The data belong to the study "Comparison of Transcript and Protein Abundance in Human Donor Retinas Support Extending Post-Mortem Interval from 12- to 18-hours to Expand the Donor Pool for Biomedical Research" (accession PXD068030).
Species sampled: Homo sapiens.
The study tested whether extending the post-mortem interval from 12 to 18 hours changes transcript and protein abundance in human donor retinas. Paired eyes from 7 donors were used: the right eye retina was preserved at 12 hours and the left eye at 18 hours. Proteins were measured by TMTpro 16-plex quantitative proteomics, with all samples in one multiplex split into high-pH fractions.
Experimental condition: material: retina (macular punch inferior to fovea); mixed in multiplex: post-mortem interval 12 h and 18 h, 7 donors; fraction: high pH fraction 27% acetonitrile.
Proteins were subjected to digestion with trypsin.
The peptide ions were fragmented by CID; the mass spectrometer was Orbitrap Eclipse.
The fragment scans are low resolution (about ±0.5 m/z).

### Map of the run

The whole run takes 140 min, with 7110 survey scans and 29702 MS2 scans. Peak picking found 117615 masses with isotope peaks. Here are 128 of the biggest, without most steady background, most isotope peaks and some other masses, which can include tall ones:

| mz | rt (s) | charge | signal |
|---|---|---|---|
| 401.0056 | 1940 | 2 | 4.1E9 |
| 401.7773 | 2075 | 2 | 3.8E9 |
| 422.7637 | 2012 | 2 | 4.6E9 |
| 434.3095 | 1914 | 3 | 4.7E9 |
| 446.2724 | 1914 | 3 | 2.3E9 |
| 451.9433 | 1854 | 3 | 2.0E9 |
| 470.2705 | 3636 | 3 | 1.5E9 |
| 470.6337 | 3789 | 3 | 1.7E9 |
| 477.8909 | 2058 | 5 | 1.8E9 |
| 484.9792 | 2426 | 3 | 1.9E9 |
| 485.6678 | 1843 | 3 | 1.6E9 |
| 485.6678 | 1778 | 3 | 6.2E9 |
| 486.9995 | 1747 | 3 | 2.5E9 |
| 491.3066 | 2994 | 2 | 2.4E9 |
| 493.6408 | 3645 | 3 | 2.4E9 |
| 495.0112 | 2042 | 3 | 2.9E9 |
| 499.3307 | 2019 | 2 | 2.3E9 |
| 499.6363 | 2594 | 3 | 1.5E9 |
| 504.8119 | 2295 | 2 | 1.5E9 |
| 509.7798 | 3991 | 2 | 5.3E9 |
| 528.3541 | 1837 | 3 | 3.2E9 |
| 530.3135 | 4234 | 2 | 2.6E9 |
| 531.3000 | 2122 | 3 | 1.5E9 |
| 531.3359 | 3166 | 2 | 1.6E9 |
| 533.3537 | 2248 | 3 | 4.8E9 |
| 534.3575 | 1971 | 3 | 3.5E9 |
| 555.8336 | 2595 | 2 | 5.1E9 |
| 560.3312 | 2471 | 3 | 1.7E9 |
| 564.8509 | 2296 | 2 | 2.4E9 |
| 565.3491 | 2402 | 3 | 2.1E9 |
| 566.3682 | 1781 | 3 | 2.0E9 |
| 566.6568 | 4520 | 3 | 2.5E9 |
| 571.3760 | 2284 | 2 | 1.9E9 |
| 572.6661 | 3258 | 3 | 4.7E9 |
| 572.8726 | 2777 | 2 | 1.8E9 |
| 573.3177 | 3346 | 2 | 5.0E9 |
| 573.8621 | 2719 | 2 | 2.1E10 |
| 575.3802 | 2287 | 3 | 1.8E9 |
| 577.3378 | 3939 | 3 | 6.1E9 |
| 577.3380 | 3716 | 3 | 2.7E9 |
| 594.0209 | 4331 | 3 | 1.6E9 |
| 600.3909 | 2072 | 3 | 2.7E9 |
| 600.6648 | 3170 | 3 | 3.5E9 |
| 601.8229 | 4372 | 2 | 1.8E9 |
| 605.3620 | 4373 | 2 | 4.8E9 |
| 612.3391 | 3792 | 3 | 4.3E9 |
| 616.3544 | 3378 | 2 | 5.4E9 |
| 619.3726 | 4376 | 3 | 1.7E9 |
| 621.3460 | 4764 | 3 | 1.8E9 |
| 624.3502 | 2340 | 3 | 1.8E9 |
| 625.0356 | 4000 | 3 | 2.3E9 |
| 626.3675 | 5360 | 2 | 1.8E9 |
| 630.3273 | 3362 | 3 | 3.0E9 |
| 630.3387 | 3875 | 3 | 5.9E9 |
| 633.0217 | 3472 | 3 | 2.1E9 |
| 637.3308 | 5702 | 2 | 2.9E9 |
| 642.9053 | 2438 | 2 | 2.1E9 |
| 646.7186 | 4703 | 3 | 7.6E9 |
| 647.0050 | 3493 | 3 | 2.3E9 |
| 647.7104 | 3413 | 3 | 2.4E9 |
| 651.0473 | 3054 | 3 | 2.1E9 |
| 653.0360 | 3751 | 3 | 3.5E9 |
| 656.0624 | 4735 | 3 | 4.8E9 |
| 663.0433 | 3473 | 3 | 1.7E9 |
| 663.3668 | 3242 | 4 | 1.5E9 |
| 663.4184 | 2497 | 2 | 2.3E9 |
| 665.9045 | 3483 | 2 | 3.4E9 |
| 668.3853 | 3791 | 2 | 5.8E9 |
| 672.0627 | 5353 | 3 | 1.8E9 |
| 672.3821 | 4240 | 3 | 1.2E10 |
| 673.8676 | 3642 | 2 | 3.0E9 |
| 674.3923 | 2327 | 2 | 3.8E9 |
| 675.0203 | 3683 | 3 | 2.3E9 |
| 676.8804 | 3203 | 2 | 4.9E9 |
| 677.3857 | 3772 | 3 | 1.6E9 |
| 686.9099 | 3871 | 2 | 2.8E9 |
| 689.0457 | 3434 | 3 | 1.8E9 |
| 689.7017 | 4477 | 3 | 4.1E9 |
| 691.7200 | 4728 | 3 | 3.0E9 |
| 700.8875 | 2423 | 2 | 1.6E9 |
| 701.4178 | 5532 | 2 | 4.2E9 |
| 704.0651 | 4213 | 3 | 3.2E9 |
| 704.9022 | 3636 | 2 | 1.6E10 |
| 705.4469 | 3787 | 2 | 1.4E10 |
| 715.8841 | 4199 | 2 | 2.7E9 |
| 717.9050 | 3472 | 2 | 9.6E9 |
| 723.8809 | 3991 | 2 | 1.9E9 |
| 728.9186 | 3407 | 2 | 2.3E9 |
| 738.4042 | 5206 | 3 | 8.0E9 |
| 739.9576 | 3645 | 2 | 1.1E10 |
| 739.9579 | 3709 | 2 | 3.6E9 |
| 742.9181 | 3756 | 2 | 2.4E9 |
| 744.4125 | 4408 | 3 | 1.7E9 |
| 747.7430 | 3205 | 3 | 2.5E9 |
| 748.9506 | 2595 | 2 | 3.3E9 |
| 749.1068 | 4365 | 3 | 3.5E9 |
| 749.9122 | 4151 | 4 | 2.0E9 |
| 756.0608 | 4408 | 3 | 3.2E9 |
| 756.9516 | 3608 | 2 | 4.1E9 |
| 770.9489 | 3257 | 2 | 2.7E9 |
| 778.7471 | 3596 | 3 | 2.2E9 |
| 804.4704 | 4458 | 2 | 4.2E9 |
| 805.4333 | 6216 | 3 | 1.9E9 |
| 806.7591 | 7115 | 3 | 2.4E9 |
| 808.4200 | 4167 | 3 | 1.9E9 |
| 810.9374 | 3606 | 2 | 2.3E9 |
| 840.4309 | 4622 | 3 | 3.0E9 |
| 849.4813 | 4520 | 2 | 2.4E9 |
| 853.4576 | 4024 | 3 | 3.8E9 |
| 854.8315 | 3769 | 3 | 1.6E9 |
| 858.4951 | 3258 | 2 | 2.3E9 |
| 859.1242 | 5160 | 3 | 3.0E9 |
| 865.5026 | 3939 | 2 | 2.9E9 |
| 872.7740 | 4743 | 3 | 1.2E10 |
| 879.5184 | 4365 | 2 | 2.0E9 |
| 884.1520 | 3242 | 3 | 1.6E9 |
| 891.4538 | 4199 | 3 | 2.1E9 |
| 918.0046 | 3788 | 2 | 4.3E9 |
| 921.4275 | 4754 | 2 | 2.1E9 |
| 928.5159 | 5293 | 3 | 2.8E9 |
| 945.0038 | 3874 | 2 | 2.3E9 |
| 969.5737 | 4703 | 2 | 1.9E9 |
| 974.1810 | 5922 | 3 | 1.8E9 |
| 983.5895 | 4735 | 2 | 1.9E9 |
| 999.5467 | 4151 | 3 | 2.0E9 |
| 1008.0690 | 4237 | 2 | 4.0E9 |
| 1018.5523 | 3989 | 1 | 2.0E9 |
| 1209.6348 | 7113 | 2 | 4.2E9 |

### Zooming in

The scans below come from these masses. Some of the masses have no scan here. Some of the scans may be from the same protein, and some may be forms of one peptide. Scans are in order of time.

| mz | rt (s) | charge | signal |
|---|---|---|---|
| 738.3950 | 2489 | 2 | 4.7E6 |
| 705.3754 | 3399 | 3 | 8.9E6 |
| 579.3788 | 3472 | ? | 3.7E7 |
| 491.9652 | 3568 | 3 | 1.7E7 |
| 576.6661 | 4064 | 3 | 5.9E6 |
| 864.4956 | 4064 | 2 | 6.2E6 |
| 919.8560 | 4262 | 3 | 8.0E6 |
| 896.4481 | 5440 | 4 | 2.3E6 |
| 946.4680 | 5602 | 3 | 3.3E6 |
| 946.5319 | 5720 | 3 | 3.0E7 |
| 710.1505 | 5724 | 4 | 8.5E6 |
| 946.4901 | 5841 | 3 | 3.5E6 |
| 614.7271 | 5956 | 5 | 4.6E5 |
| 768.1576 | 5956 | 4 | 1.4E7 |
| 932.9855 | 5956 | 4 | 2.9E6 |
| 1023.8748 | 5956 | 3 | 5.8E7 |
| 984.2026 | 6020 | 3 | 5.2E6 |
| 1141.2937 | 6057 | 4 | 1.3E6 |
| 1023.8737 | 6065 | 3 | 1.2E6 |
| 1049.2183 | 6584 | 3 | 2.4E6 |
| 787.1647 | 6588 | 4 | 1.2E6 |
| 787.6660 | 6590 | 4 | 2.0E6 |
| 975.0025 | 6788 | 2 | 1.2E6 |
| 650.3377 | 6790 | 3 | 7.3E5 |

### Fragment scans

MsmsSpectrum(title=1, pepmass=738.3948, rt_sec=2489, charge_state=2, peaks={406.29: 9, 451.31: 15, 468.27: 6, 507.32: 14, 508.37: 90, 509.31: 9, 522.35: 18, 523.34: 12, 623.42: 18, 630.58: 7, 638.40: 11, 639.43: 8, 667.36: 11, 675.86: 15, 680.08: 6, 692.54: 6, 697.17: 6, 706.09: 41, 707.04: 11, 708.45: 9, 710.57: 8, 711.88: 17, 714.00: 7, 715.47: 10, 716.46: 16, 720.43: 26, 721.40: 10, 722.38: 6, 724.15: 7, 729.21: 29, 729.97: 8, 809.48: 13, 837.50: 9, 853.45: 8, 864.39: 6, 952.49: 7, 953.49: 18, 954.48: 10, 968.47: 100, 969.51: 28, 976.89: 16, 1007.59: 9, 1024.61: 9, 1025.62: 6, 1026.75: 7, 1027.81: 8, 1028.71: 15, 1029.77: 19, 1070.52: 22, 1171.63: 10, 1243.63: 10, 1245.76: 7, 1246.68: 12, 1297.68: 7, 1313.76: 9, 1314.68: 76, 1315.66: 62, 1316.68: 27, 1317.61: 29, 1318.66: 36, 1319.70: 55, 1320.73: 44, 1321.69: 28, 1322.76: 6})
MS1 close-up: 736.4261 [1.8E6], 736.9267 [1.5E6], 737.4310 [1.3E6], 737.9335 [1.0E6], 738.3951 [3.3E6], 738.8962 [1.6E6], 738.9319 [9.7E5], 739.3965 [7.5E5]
Labelled peaks: b1 at 406.29, y1 at 451.31, b2 at 507.32, y2 at 508.37, y2 iso1 at 509.31, y3 at 623.42, b3 at 667.36, y4 at 809.48, b4 at 853.45, y5-NH3 at 952.49, b5 at 968.47, y5 at 969.51, y6 at 1070.52
First choice: (tmtpro)-TTC(cam)WDGK(tmtpro)
Certainty: firm
Protein: Complement factor H-related protein 1 (CFHR1, Q03591) (or a close relative)

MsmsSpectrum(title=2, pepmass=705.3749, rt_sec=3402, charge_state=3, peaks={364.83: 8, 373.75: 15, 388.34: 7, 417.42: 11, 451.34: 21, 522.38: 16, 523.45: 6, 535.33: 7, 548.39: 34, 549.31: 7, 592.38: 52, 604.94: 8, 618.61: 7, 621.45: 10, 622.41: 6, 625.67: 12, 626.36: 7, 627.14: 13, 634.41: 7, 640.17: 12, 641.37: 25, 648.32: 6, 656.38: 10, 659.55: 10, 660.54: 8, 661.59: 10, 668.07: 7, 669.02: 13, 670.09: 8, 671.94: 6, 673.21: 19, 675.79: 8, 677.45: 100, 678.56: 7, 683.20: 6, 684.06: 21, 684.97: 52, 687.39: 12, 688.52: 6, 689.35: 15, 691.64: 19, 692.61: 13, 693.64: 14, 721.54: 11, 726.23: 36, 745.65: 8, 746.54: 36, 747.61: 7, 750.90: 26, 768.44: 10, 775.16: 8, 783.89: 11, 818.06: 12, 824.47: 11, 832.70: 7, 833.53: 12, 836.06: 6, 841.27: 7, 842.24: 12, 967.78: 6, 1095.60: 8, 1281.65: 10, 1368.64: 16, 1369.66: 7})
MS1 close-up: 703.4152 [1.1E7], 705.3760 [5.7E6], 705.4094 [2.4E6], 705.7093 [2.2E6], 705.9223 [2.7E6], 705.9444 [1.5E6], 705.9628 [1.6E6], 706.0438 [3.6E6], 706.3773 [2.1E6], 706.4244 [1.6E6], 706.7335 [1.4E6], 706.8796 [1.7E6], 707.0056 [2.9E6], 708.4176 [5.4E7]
Labelled peaks: y4++ at 373.75, y5++ at 417.42, y1 at 451.34, y2 at 548.39, y2 iso1 at 549.31, b8++ at 641.37, y9++ at 668.07, b9-H2O++ at 675.79, b9++ at 684.97, y4 at 746.54, y4 iso1 at 747.61, b11++ at 783.89, b12++ at 832.70, y5 at 833.53, b7 at 1095.60, b8 at 1281.65, b9 at 1368.64, b9 iso1 at 1369.66
First choice: (tmtpro)-ITC(cam)TEEGWSPTPK(tmtpro)
Certainty: firm
Protein: Complement factor H-related protein 1 (CFHR1, Q03591) (or a close relative)

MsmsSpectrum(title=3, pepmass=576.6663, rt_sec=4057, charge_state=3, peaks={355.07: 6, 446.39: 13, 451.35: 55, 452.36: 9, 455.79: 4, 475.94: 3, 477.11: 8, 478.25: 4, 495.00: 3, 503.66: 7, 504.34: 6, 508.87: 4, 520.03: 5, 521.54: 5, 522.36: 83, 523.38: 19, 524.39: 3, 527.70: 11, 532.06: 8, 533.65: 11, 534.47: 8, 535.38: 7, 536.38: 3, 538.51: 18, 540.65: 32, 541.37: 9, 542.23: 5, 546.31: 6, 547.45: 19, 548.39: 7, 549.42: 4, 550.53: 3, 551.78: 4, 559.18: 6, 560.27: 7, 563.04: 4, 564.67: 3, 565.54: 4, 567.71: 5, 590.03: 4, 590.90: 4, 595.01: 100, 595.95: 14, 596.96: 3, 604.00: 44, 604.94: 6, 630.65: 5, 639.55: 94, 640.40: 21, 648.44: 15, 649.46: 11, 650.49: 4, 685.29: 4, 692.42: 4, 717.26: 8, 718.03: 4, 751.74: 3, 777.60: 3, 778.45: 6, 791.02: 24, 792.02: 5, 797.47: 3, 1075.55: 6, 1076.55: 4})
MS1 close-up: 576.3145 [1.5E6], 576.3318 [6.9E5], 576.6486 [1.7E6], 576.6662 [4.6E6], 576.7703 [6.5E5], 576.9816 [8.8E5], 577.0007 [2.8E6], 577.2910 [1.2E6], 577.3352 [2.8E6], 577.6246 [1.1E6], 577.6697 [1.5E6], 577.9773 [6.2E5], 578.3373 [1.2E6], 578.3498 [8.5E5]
Labelled peaks: b6++ at 446.39, y1 at 451.35, y1 iso1 at 452.36, y6++ at 475.94, y2 at 522.36, y2 iso1 at 523.38, b8-H2O++ at 538.51, b8++ at 547.45, b9-H2O++ at 595.01, b9++ at 604.00, b10++ at 639.55, b5 at 778.45
First choice: (tmtpro)-GDGPFLDSLAK(tmtpro)
Certainty: firm
Protein: Isoform C15orf38-AP3S2 of Arpin (ARPIN, Q7Z6K5-2) (or a close relative)

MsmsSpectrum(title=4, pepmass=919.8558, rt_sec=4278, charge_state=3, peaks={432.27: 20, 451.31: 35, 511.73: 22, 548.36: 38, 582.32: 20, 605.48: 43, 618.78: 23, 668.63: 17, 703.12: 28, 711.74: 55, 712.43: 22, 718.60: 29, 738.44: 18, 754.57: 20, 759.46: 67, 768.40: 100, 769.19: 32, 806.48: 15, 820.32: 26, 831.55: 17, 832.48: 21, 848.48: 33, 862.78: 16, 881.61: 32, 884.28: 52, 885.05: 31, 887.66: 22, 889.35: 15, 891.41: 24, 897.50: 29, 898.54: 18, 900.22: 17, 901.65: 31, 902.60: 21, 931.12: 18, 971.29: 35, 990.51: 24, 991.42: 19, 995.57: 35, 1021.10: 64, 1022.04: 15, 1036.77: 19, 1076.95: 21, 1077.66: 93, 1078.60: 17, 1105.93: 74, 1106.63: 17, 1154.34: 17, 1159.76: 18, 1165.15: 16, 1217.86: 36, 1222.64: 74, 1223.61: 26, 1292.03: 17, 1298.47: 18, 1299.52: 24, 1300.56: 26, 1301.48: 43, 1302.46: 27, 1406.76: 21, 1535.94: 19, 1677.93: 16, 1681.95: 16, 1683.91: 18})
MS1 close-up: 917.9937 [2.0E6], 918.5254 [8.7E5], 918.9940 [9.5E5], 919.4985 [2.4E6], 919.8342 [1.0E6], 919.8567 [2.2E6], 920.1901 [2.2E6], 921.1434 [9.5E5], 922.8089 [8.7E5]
Labelled peaks: y1 at 451.31, y2 at 582.32, y9++ or b7++ at 668.63, b8-H2O++ or y10-H2O++ at 703.12, y10++ or b8++ at 711.74, b9-H2O++ at 759.46, y4 at 768.40, b11++ at 881.61, y5 at 897.50, y5 iso1 at 898.54, b12++ at 931.12, b13++ at 995.57, b16++ at 1154.34, y8 at 1222.64, y8 iso1 at 1223.61, b9 at 1535.94
First choice: (tmtpro)-LK(tmtpro)GDVDVSLPEVEGEMK(tmtpro)
Certainty: firm
Protein: Neuroblast differentiation-associated protein AHNAK (AHNAK, Q09666)

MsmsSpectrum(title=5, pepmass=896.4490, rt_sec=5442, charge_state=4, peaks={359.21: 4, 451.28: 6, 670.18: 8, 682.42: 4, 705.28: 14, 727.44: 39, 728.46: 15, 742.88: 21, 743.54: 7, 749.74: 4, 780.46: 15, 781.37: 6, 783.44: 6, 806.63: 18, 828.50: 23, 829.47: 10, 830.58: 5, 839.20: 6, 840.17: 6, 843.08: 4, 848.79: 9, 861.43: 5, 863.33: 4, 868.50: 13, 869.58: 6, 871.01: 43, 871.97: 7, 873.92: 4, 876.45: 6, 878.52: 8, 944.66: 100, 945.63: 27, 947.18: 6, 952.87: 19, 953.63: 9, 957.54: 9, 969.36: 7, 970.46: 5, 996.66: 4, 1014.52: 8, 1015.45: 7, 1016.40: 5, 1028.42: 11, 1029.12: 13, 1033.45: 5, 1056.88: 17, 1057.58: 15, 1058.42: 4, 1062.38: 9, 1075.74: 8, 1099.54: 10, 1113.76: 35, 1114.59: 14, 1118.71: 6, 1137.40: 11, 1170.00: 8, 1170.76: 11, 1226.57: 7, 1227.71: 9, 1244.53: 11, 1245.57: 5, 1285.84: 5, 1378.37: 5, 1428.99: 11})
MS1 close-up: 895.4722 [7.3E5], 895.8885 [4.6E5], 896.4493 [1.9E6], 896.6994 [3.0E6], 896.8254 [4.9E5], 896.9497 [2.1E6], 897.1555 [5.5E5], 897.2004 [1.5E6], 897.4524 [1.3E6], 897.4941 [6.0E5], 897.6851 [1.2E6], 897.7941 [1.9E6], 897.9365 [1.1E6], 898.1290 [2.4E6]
Labelled peaks: y3 at 359.21, y7 at 727.44, y7 iso1 at 728.46, b11++ at 806.63, y8 at 828.50, y8 iso1 at 829.47, y17++ at 848.79, b12++ at 871.01, b13++ at 944.66, y9 at 957.54, y10 at 1014.52, b15++ at 1028.42, b16++ at 1056.88, b17++ at 1113.76, b7 at 1118.71, y12-H2O at 1226.57, b19++ at 1227.71, y12 at 1244.53, y12 iso1 at 1245.57, b22++ at 1378.37, b23++ at 1428.99
First choice: (tmtpro)-QFRPPMGGYC(cam)IEFPAGLIDDGETPEAAALR
Certainty: firm
Protein: ADP-sugar pyrophosphatase (NUDT5, Q9UKK9)

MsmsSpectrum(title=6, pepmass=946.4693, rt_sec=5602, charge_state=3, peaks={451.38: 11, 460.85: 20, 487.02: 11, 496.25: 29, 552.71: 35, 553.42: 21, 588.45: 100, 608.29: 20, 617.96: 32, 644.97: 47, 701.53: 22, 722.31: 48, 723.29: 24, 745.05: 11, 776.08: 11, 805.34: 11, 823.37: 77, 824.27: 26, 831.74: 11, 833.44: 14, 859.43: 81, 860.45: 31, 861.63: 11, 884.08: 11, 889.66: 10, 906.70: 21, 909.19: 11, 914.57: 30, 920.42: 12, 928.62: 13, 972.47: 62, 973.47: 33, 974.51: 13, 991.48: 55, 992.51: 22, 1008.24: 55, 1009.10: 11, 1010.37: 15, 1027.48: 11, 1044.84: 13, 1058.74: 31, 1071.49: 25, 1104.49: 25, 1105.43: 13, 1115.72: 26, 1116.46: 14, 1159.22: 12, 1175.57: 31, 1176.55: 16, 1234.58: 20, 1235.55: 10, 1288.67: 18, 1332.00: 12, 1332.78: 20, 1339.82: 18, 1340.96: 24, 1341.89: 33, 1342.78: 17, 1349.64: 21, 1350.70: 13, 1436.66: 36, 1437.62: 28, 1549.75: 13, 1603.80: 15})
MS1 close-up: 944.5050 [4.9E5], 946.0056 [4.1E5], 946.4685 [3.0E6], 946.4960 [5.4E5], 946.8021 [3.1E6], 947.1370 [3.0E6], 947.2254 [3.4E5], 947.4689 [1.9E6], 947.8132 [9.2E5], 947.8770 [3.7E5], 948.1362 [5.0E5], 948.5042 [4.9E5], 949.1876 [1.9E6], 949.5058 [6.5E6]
Labelled peaks: b8++ at 588.45, y5 at 608.29, y10++ at 617.96, b9++ at 644.97, b10++ at 701.53, y6 at 722.31, y6 iso1 at 723.29, b11++ at 745.05, b4-H2O at 805.34, b4 at 823.37, b4 iso1 at 824.27, y7 at 859.43, y7 iso1 at 860.45, b13++ at 884.08, b5 at 920.42, y8 at 972.47, y8 iso1 at 973.47, b6 at 991.48, b6 iso1 at 992.51, y18++ at 1008.24, b16++ at 1058.74, y9 at 1071.49, b7 at 1104.49, b7 iso1 at 1105.43, b17++ at 1115.72, b18++ at 1159.22, b8 at 1175.57, b8 iso1 at 1176.55, y10 at 1234.58, y10 iso1 at 1235.55, b9 at 1288.67, b21++ at 1332.00, y11 at 1349.64, y11 iso1 at 1350.70, y12 at 1436.66, y12 iso1 at 1437.62, y13 at 1549.75, b12 at 1603.80
First choice: (tmtpro)-NEC(cam)DPALALLSDYVLHNSNTMR
Certainty: firm
Protein: 26S proteasome non-ATPase regulatory subunit 2 (PSMD2, Q13200)

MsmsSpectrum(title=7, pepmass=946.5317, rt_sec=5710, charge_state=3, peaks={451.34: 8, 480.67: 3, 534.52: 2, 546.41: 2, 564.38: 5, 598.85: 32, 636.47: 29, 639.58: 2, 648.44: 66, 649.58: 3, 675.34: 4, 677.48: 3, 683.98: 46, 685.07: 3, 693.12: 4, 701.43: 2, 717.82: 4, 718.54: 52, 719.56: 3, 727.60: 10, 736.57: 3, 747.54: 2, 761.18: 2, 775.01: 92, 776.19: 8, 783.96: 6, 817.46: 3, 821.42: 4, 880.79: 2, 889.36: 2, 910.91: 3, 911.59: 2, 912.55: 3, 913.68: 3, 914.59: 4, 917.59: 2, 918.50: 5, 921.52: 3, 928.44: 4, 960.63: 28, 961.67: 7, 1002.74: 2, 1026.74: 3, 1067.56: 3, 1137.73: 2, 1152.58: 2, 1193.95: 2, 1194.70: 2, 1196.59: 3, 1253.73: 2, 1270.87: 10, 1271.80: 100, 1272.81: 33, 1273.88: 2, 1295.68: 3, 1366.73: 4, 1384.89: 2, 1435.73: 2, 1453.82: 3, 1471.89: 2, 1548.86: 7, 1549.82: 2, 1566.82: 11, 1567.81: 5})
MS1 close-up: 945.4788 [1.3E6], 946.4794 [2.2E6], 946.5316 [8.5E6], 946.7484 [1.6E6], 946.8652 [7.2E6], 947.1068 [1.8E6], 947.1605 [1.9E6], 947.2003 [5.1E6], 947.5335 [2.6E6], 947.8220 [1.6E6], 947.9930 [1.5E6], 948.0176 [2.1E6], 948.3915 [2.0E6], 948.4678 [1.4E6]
Labelled peaks: y1 at 451.34, y2 at 564.38, b8++ at 598.85, y9++ at 636.47, b9++ at 648.44, y3 at 677.48, b10++ at 683.98, y10++ at 693.12, b11-H2O++ at 718.54, b11++ or y11-H2O++ at 727.60, y11++ at 736.57, b12-H2O++ at 775.01, b12++ at 783.96, y13++ at 821.42, b6-H2O at 921.52, y6 at 960.63, y6 iso1 at 961.67, b7 at 1067.56, b8 at 1196.59, y9-H2O at 1253.73, y9 at 1271.80, y9 iso1 at 1272.81, b9 at 1295.68, b10 at 1366.73, y10 at 1384.89, b11-H2O at 1435.73, y11 at 1471.89, b12 at 1566.82, b12 iso1 at 1567.81
First choice: (tmtpro)-GAIETYQEVASLPDVPADLLK(tmtpro)
Certainty: firm
Protein: Aspartyl/asparaginyl beta-hydroxylase (ASPH, Q12797)

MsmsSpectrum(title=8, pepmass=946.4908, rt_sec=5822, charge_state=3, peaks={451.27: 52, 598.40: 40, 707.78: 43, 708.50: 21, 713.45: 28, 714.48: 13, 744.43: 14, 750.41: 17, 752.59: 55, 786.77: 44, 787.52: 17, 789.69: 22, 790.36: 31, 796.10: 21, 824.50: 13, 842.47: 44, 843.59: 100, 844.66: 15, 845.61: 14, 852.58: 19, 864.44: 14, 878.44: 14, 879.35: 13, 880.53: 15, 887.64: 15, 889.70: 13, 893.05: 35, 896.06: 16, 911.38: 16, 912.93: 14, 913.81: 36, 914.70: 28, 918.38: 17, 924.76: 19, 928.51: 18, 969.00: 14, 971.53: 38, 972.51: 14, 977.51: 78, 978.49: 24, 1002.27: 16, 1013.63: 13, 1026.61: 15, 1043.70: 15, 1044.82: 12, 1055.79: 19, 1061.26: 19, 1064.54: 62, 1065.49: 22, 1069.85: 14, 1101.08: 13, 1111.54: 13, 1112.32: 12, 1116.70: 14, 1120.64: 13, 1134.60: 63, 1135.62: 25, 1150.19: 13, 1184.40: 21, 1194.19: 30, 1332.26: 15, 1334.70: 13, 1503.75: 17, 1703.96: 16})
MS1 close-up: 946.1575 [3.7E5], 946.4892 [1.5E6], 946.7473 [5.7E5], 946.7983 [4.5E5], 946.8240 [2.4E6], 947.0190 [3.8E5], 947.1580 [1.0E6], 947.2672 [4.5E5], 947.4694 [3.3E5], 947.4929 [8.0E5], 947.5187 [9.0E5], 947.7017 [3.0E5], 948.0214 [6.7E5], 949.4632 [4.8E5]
Labelled peaks: y1 at 451.27, y2 at 598.40, b11-H2O++ at 707.78, y3 at 713.45, y3 iso1 at 714.48, b4 at 750.41, b12++ at 752.59, b13-H2O++ at 786.77, b13++ at 796.10, y4-H2O at 824.50, y4 at 842.47, b14-H2O++ at 843.59, b14++ at 852.58, b5 at 864.44, y13-H2O++ at 878.44, y13++ at 887.64, y5 at 971.53, y5 iso1 at 972.51, b6 at 977.51, b6 iso1 at 978.49, b7 at 1064.54, b7 iso1 at 1065.49, y17-H2O++ at 1101.08, b18-H2O++ at 1111.54, b18++ at 1120.64, y6 at 1134.60, y6 iso1 at 1135.62, b19++ at 1194.19, y8 at 1334.70, b12 at 1503.75, b14 at 1703.96
First choice: (tmtpro)-ANEMNISPASLASLYEEDFK(tmtpro)
Certainty: firm
Protein: Probable cysteine--tRNA ligase, mitochondrial (CARS2, Q9HA77)

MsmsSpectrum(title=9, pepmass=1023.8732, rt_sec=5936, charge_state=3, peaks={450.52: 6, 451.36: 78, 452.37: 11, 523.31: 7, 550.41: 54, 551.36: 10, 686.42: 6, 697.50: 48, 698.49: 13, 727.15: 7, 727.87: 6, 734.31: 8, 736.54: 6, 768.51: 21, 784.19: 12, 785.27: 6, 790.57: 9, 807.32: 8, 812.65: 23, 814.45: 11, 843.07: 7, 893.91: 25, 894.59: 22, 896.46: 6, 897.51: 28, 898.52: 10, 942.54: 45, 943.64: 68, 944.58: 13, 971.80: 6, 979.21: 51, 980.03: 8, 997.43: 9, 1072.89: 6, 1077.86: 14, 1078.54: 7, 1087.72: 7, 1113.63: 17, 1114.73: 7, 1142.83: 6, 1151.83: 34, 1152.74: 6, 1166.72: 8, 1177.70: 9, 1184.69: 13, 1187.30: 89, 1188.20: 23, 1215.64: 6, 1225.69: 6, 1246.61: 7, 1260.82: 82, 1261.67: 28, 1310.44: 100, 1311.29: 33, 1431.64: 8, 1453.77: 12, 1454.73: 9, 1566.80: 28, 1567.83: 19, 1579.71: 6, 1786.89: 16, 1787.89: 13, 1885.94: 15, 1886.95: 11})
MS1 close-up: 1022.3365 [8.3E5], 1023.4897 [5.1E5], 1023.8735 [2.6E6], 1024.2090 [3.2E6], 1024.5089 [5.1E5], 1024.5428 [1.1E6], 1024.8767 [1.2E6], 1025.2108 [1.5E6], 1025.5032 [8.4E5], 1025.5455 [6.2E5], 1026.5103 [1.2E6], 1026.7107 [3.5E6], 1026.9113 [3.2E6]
Labelled peaks: y1 at 451.36, y1 iso1 at 452.37, b2 at 523.31, y2 at 550.41, y2 iso1 at 551.36, b3 at 686.42, y3 at 697.50, y3 iso1 at 698.49, y4 at 768.51, b11++ at 784.19, b12++ at 812.65, b4 at 814.45, b13++ at 893.91, y5 at 897.51, y5 iso1 at 898.52, b5 at 942.54, b14++ at 943.64, b15++ at 979.21, y7 at 1113.63, y7 iso1 at 1114.73, b18++ at 1151.83, y8-H2O at 1166.72, y8 at 1184.69, b19++ at 1187.30, b8 at 1225.69, b20++ at 1260.82, b21++ at 1310.44, b10 at 1453.77, b10 iso1 at 1454.73, b11 at 1566.80, b11 iso1 at 1567.83, b13 at 1786.89, b13 iso1 at 1787.89, b14 at 1885.94, b14 iso1 at 1886.95
First choice: (tmtpro)-AFYQQPDADIIGYVASEEAFVK(tmtpro)
Certainty: firm
Protein: Clathrin light chain B (CLTB, P09497)

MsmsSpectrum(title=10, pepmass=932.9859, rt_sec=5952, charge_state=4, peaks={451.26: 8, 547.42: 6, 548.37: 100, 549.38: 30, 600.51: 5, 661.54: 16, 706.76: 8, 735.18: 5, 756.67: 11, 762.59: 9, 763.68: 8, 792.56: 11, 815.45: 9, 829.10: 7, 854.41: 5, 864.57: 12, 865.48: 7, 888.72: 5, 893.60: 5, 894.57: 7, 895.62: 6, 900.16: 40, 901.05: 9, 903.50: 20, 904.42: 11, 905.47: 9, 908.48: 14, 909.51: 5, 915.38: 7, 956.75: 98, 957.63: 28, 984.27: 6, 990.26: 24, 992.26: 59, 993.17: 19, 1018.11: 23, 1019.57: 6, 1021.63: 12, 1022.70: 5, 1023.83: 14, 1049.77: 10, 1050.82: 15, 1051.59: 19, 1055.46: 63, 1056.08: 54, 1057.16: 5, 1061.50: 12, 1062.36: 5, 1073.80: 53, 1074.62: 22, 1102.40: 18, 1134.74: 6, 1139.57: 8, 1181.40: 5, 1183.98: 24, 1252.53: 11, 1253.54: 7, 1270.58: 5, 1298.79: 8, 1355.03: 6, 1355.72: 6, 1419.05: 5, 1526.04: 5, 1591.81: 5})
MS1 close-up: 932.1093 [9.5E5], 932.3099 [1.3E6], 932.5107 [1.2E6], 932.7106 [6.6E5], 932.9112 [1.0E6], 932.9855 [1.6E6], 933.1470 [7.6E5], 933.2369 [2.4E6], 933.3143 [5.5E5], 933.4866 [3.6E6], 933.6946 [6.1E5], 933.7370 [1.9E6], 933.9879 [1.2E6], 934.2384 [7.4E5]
Labelled peaks: y1 at 451.26, y2 at 548.37, y2 iso1 at 549.38, y3 at 661.54, b10++ at 706.76, y4 at 762.59, y11++ at 792.56, b12++ at 829.10, b5 at 854.41, b13++ at 864.57, y5 at 893.60, b14++ at 900.16, b15++ at 956.75, b16++ at 992.26, y6 at 1021.63, y6 iso1 at 1022.70, b17++ at 1073.80, b18++ at 1102.40, y7 at 1134.74, b19++ at 1183.98, b22++ at 1355.03, b23++ at 1419.05
First choice: (tmtpro)-ADIIHAC(cam)DIVEDAAIAYGYNN(deam)IQMTLPK(tmtpro)
Certainty: tentative
Runners-up: (tmtpro)-ADIIHAC(cam)DIVEDAAIAYGYN(deam)NIQMTLPK(tmtpro) (speculative)
Protein: Phenylalanine--tRNA ligase beta subunit (FARSB, Q9NSD9), if the peptide is right

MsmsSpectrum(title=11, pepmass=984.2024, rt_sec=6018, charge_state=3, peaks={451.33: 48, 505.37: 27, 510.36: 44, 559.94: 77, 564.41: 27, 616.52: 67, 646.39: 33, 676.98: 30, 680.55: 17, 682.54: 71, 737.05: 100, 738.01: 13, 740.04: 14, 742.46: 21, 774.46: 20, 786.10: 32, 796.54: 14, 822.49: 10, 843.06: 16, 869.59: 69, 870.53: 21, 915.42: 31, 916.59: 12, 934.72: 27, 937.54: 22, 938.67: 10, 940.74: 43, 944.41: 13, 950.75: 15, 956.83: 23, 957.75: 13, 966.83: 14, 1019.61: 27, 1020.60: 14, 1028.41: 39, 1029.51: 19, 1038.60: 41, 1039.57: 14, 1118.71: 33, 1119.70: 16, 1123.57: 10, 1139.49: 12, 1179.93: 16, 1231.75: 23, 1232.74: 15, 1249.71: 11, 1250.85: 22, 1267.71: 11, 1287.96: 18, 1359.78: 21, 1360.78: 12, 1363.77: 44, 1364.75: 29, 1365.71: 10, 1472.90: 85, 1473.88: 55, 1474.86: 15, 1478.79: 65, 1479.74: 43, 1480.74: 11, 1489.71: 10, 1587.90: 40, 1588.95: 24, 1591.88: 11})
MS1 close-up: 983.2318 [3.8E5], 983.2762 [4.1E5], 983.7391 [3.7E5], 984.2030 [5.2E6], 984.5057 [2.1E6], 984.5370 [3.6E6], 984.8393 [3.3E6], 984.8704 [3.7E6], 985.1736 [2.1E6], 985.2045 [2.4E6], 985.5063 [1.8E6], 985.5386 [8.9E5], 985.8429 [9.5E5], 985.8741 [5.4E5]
Labelled peaks: y1 at 451.33, y2 at 564.41, b8++ at 616.52, b3 at 646.39, b9++ at 680.55, y9++ at 682.54, b10++ at 737.05, y10++ at 740.04, y11++ at 796.54, y4 at 822.49, b12++ at 843.06, y5 at 937.54, y5 iso1 at 938.67, y14++ at 966.83, b6 at 1019.61, y6 at 1038.60, y6 iso1 at 1039.57, b7 at 1118.71, b8 at 1231.75, b8 iso1 at 1232.74, y8-NH3 at 1249.71, b19++ at 1250.85, b9 at 1359.78, b9 iso1 at 1360.78, y9 at 1363.77, y9 iso1 at 1364.75, b10 at 1472.90, b10 iso1 at 1473.88, y10 at 1478.79, y10 iso1 at 1479.74, b11 at 1587.90, b11 iso1 at 1588.95, y11 at 1591.88
First choice: (tmtpro)-NLNPFEVLQIDPEVTDEEIK(tmtpro)
Certainty: firm
Protein: DnaJ homolog subfamily C member 8 (DNAJC8, O75937)

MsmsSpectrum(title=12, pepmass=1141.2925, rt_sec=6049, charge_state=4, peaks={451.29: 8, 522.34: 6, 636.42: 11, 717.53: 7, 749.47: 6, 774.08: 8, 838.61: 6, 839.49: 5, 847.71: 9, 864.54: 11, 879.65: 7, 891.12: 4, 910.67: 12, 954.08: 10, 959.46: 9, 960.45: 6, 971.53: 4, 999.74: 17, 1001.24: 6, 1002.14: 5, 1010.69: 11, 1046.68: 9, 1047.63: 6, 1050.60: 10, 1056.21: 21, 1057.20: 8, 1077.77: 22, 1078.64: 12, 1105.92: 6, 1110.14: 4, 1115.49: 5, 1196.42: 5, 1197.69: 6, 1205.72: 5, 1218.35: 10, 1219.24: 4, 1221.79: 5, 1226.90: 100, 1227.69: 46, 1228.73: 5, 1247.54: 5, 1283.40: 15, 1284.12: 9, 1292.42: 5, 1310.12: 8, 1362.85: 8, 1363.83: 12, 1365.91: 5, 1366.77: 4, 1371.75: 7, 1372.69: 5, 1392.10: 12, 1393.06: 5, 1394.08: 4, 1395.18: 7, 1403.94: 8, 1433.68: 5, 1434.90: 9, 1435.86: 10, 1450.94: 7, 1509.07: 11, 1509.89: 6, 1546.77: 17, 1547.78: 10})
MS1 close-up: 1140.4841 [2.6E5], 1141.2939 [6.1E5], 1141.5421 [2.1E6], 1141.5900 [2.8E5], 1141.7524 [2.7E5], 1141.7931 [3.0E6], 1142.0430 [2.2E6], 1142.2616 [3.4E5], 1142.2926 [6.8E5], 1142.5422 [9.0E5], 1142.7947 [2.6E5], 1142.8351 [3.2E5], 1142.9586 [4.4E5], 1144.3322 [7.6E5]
Labelled peaks: y1 at 451.29, y2 at 522.34, y3 at 636.42, y4 at 749.47, b11++ at 774.08, y5 at 864.54, y12++ at 879.65, b5 at 959.46, b5 iso1 at 960.45, b6 at 1046.68, b6 iso1 at 1047.63, y6 at 1050.60, b16++ at 1056.21, y15++ at 1077.77, b7-H2O at 1115.49, y7 at 1197.69, y18++ at 1226.90, b8 at 1247.54, y19++ at 1283.40, y21++ at 1392.10, b10 at 1433.68, y23++ at 1509.07, b11 at 1546.77, b11 iso1 at 1547.78
First choice: (tmtpro)-YSEQFSSNDAIM(ox)SGC(cam)LPSNPWITDDTQFWDLNAK(tmtpro)
Certainty: firm
Protein: Regulator of G-protein signaling 9 (RGS9, O75916)

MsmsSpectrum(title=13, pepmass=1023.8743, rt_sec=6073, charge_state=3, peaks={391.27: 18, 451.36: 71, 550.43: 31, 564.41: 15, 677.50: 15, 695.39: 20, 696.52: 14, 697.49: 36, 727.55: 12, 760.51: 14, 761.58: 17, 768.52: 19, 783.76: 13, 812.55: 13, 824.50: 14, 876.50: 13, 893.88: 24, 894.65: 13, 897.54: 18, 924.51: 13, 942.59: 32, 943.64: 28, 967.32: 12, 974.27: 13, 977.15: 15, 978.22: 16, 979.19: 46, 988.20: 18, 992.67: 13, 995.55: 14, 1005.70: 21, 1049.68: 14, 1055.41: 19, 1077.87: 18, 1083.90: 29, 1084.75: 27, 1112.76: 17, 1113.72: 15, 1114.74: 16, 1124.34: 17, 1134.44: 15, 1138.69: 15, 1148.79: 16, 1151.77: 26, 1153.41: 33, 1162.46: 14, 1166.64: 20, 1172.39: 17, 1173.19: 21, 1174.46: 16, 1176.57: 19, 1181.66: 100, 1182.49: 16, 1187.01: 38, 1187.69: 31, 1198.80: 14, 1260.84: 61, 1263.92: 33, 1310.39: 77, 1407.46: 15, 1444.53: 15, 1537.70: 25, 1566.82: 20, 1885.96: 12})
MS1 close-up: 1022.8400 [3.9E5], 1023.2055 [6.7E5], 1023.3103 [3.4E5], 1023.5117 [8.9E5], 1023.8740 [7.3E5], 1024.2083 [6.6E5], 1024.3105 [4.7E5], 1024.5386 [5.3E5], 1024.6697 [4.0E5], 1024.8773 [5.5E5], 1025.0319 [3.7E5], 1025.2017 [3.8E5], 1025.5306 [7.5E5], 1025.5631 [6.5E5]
Same precursor as scan 9, but 2 min later. Recurring here: that scan's b19++, b20++, b21++, y1, y2, y3, y4 and y5.
Labelled peaks: y1 at 451.36, y2 at 550.43, y3 at 697.49, b10++ at 727.55, y4 at 768.52, b12++ at 812.55, b13++ at 893.88, y5 at 897.54, b5-H2O at 924.51, b5 at 942.59, b15++ at 979.19, b18++ at 1151.77, y8-H2O at 1166.64, b19++ at 1187.01, b20++ at 1260.84, b21++ at 1310.39, b11 at 1566.82, b14 at 1885.96
First choice: (tmtpro)-AFYQQPDADIIGYVASEEAFVK(tmtpro)
Certainty: good
Protein: Clathrin light chain B (CLTB, P09497)

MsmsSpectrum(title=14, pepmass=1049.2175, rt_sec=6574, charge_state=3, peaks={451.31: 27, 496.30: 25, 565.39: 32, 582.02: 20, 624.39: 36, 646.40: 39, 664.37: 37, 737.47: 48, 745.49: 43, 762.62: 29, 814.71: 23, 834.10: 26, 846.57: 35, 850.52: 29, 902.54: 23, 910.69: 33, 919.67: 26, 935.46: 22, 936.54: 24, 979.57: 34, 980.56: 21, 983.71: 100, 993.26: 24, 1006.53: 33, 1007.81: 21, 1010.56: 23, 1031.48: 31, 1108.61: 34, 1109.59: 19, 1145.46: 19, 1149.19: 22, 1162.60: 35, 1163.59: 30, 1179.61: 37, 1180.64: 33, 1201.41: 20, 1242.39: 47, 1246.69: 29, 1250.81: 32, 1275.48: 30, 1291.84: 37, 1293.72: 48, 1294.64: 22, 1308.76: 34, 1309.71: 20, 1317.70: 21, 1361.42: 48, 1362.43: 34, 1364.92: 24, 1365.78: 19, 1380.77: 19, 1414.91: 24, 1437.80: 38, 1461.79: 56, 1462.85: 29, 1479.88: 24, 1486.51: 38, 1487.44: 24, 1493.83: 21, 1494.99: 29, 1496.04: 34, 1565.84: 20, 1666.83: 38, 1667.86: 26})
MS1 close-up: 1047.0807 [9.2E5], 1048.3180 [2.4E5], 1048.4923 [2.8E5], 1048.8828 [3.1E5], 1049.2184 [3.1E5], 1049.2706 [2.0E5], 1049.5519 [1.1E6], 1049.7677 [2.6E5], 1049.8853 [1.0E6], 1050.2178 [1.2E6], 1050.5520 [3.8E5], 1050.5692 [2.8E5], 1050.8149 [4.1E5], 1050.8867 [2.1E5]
Labelled peaks: y4 at 496.30, y5 at 624.39, b3 at 646.40, y6 at 737.47, b4 at 745.49, y14++ at 834.10, b5 at 846.57, y7 at 850.52, b14++ at 919.67, y8 at 979.57, y8 iso1 at 980.56, y17++ at 983.71, b6 at 1006.53, b16-H2O++ at 1010.56, y9 at 1108.61, y9 iso1 at 1109.59, b8-H2O or y10-NH3 at 1162.60, y10 at 1179.61, y21++ at 1201.41, y22++ at 1250.81, b9 at 1293.72, b9 iso1 at 1294.64, y11 at 1308.76, y11 iso1 at 1309.71, b22++ at 1361.42, y24++ at 1364.92, b10 at 1380.77, y12 at 1437.80, b11-H2O at 1461.79, b11-H2O iso1 at 1462.85, b11 at 1479.88, b24++ at 1486.51, y13 at 1565.84, y14 at 1666.83, y14 iso1 at 1667.86
First choice: (tmtpro)-LLDVTC(cam)SSLSVTQEEAEELLQALHR
Certainty: firm
Protein: COMM domain-containing protein 9 (COMMD9, Q9P000)

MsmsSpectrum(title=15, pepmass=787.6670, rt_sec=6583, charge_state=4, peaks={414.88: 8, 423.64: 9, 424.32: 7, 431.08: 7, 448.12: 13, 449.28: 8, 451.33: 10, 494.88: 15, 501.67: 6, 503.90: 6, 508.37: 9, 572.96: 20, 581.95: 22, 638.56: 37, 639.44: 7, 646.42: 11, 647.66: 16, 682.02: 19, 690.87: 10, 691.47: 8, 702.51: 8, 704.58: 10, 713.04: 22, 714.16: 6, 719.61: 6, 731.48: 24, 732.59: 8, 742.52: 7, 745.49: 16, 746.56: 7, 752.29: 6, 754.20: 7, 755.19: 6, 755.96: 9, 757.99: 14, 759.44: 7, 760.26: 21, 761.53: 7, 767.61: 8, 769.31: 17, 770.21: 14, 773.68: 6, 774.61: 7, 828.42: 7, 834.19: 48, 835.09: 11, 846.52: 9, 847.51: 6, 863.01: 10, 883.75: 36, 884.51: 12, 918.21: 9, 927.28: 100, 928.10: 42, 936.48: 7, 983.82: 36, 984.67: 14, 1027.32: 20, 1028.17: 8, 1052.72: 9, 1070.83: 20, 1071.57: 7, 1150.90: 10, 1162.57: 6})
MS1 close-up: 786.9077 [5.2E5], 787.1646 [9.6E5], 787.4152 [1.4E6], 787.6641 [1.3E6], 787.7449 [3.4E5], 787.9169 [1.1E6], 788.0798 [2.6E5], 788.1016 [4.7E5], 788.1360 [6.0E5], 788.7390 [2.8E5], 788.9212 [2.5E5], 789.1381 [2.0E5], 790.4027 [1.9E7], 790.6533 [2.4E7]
Labelled peaks: b3 at 646.42, b4 at 745.49, b4 iso1 at 746.56, y20+++ at 767.61, y14++ or y22+++ at 834.19, b5 at 846.52, b5 iso1 at 847.51, y15++ at 883.75, y16++ at 927.28, y17++ or b15++ at 983.82, y18++ at 1027.32, y19++ at 1070.83, y20++ at 1150.90
First choice: (tmtpro)-LLDVTC(cam)SSLSVTQEEAEELLQALHR picked at isotope +2
Certainty: fair
Protein: COMM domain-containing protein 9 (COMMD9, Q9P000), if the peptide is right

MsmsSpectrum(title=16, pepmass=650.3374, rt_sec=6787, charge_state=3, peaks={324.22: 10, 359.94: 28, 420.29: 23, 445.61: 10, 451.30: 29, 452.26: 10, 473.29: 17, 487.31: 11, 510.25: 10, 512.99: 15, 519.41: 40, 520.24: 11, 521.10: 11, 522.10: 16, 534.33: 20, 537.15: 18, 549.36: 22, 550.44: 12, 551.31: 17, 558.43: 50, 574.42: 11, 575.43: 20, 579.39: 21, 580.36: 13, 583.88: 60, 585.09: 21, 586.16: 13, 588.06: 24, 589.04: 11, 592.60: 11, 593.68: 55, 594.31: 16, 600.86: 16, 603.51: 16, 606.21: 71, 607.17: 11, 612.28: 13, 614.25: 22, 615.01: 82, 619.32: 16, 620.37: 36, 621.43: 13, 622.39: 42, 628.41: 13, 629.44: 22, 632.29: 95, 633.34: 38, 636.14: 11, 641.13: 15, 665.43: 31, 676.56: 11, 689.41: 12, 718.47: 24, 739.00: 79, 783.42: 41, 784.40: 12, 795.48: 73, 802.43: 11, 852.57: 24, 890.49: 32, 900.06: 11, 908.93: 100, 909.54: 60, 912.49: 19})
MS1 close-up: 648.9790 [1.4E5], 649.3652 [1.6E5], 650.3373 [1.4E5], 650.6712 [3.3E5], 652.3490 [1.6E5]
Labelled peaks: y4 at 473.29, b7++ at 519.41, b2 at 534.33, b8++ at 583.88, y5 at 620.37, y5 iso1 at 621.43, b3-H2O at 629.44, b9++ at 665.43, b4 at 718.47, b10++ at 739.00, y6 at 783.42, y6 iso1 at 784.40, b11++ at 795.48, b12++ at 852.57, b6 at 890.49, b13++ at 908.93, y7 at 912.49
First choice: (tmtpro)-QTIAGDFEYFLNLN
Certainty: good
Protein: Cullin-3 (CUL3, Q13618)

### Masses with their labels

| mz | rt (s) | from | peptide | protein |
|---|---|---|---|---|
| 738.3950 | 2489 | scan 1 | (tmtpro)-TTC(cam)WDGK(tmtpro) | CFHR1 (or a close relative) |
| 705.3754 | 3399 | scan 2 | (tmtpro)-ITC(cam)TEEGWSPTPK(tmtpro) | CFHR1 (or a close relative) |
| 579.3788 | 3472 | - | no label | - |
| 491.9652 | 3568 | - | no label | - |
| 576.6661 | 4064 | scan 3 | (tmtpro)-GDGPFLDSLAK(tmtpro) | ARPIN (or a close relative) |
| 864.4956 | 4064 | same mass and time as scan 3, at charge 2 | (tmtpro)-GDGPFLDSLAK(tmtpro) | ARPIN (or a close relative) |
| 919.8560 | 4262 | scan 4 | (tmtpro)-LK(tmtpro)GDVDVSLPEVEGEMK(tmtpro) | AHNAK |
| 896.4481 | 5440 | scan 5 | (tmtpro)-QFRPPMGGYC(cam)IEFPAGLIDDGETPEAAALR | NUDT5 |
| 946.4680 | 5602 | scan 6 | (tmtpro)-NEC(cam)DPALALLSDYVLHNSNTMR | PSMD2 |
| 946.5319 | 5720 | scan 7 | (tmtpro)-GAIETYQEVASLPDVPADLLK(tmtpro) | ASPH |
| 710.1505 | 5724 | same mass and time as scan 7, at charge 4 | (tmtpro)-GAIETYQEVASLPDVPADLLK(tmtpro) | ASPH |
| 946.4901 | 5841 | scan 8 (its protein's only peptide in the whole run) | (tmtpro)-ANEMNISPASLASLYEEDFK(tmtpro) | CARS2 (rests on one peptide) |
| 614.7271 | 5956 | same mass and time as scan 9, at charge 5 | (tmtpro)-AFYQQPDADIIGYVASEEAFVK(tmtpro) | CLTB |
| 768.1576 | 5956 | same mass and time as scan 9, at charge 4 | (tmtpro)-AFYQQPDADIIGYVASEEAFVK(tmtpro) | CLTB |
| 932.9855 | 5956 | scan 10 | (tmtpro)-ADIIHAC(cam)DIVEDAAIAYGYNN(deam)IQMTLPK(tmtpro) (only a guess) | FARSB, if the peptide is right |
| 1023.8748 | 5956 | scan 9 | (tmtpro)-AFYQQPDADIIGYVASEEAFVK(tmtpro) | CLTB |
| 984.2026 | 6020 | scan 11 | (tmtpro)-NLNPFEVLQIDPEVTDEEIK(tmtpro) | DNAJC8 |
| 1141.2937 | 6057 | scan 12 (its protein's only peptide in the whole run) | (tmtpro)-YSEQFSSNDAIM(ox)SGC(cam)LPSNPWITDDTQFWDLNAK(tmtpro) | RGS9 (rests on one peptide) |
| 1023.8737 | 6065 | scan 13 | (tmtpro)-AFYQQPDADIIGYVASEEAFVK(tmtpro) | CLTB |
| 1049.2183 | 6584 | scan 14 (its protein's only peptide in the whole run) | (tmtpro)-LLDVTC(cam)SSLSVTQEEAEELLQALHR | COMMD9 (rests on one peptide) |
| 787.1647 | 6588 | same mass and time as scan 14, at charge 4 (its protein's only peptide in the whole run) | (tmtpro)-LLDVTC(cam)SSLSVTQEEAEELLQALHR | COMMD9 (rests on one peptide) |
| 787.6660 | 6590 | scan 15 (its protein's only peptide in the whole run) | (tmtpro)-LLDVTC(cam)SSLSVTQEEAEELLQALHR picked at isotope +2 (uncertain) | COMMD9, if the peptide is right (rests on one peptide) |
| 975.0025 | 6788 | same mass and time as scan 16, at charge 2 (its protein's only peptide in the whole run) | (tmtpro)-QTIAGDFEYFLNLN | CUL3 (rests on one peptide) |
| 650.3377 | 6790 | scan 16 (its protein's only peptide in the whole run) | (tmtpro)-QTIAGDFEYFLNLN | CUL3 (rests on one peptide) |

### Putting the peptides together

- Scans 1 and 2: 2 peptides of Complement factor H-related protein 1 (CFHR1, Q03591). These scans cover residues 70-82 and 315-321 of its 330 residues. Each could also come from a close relative.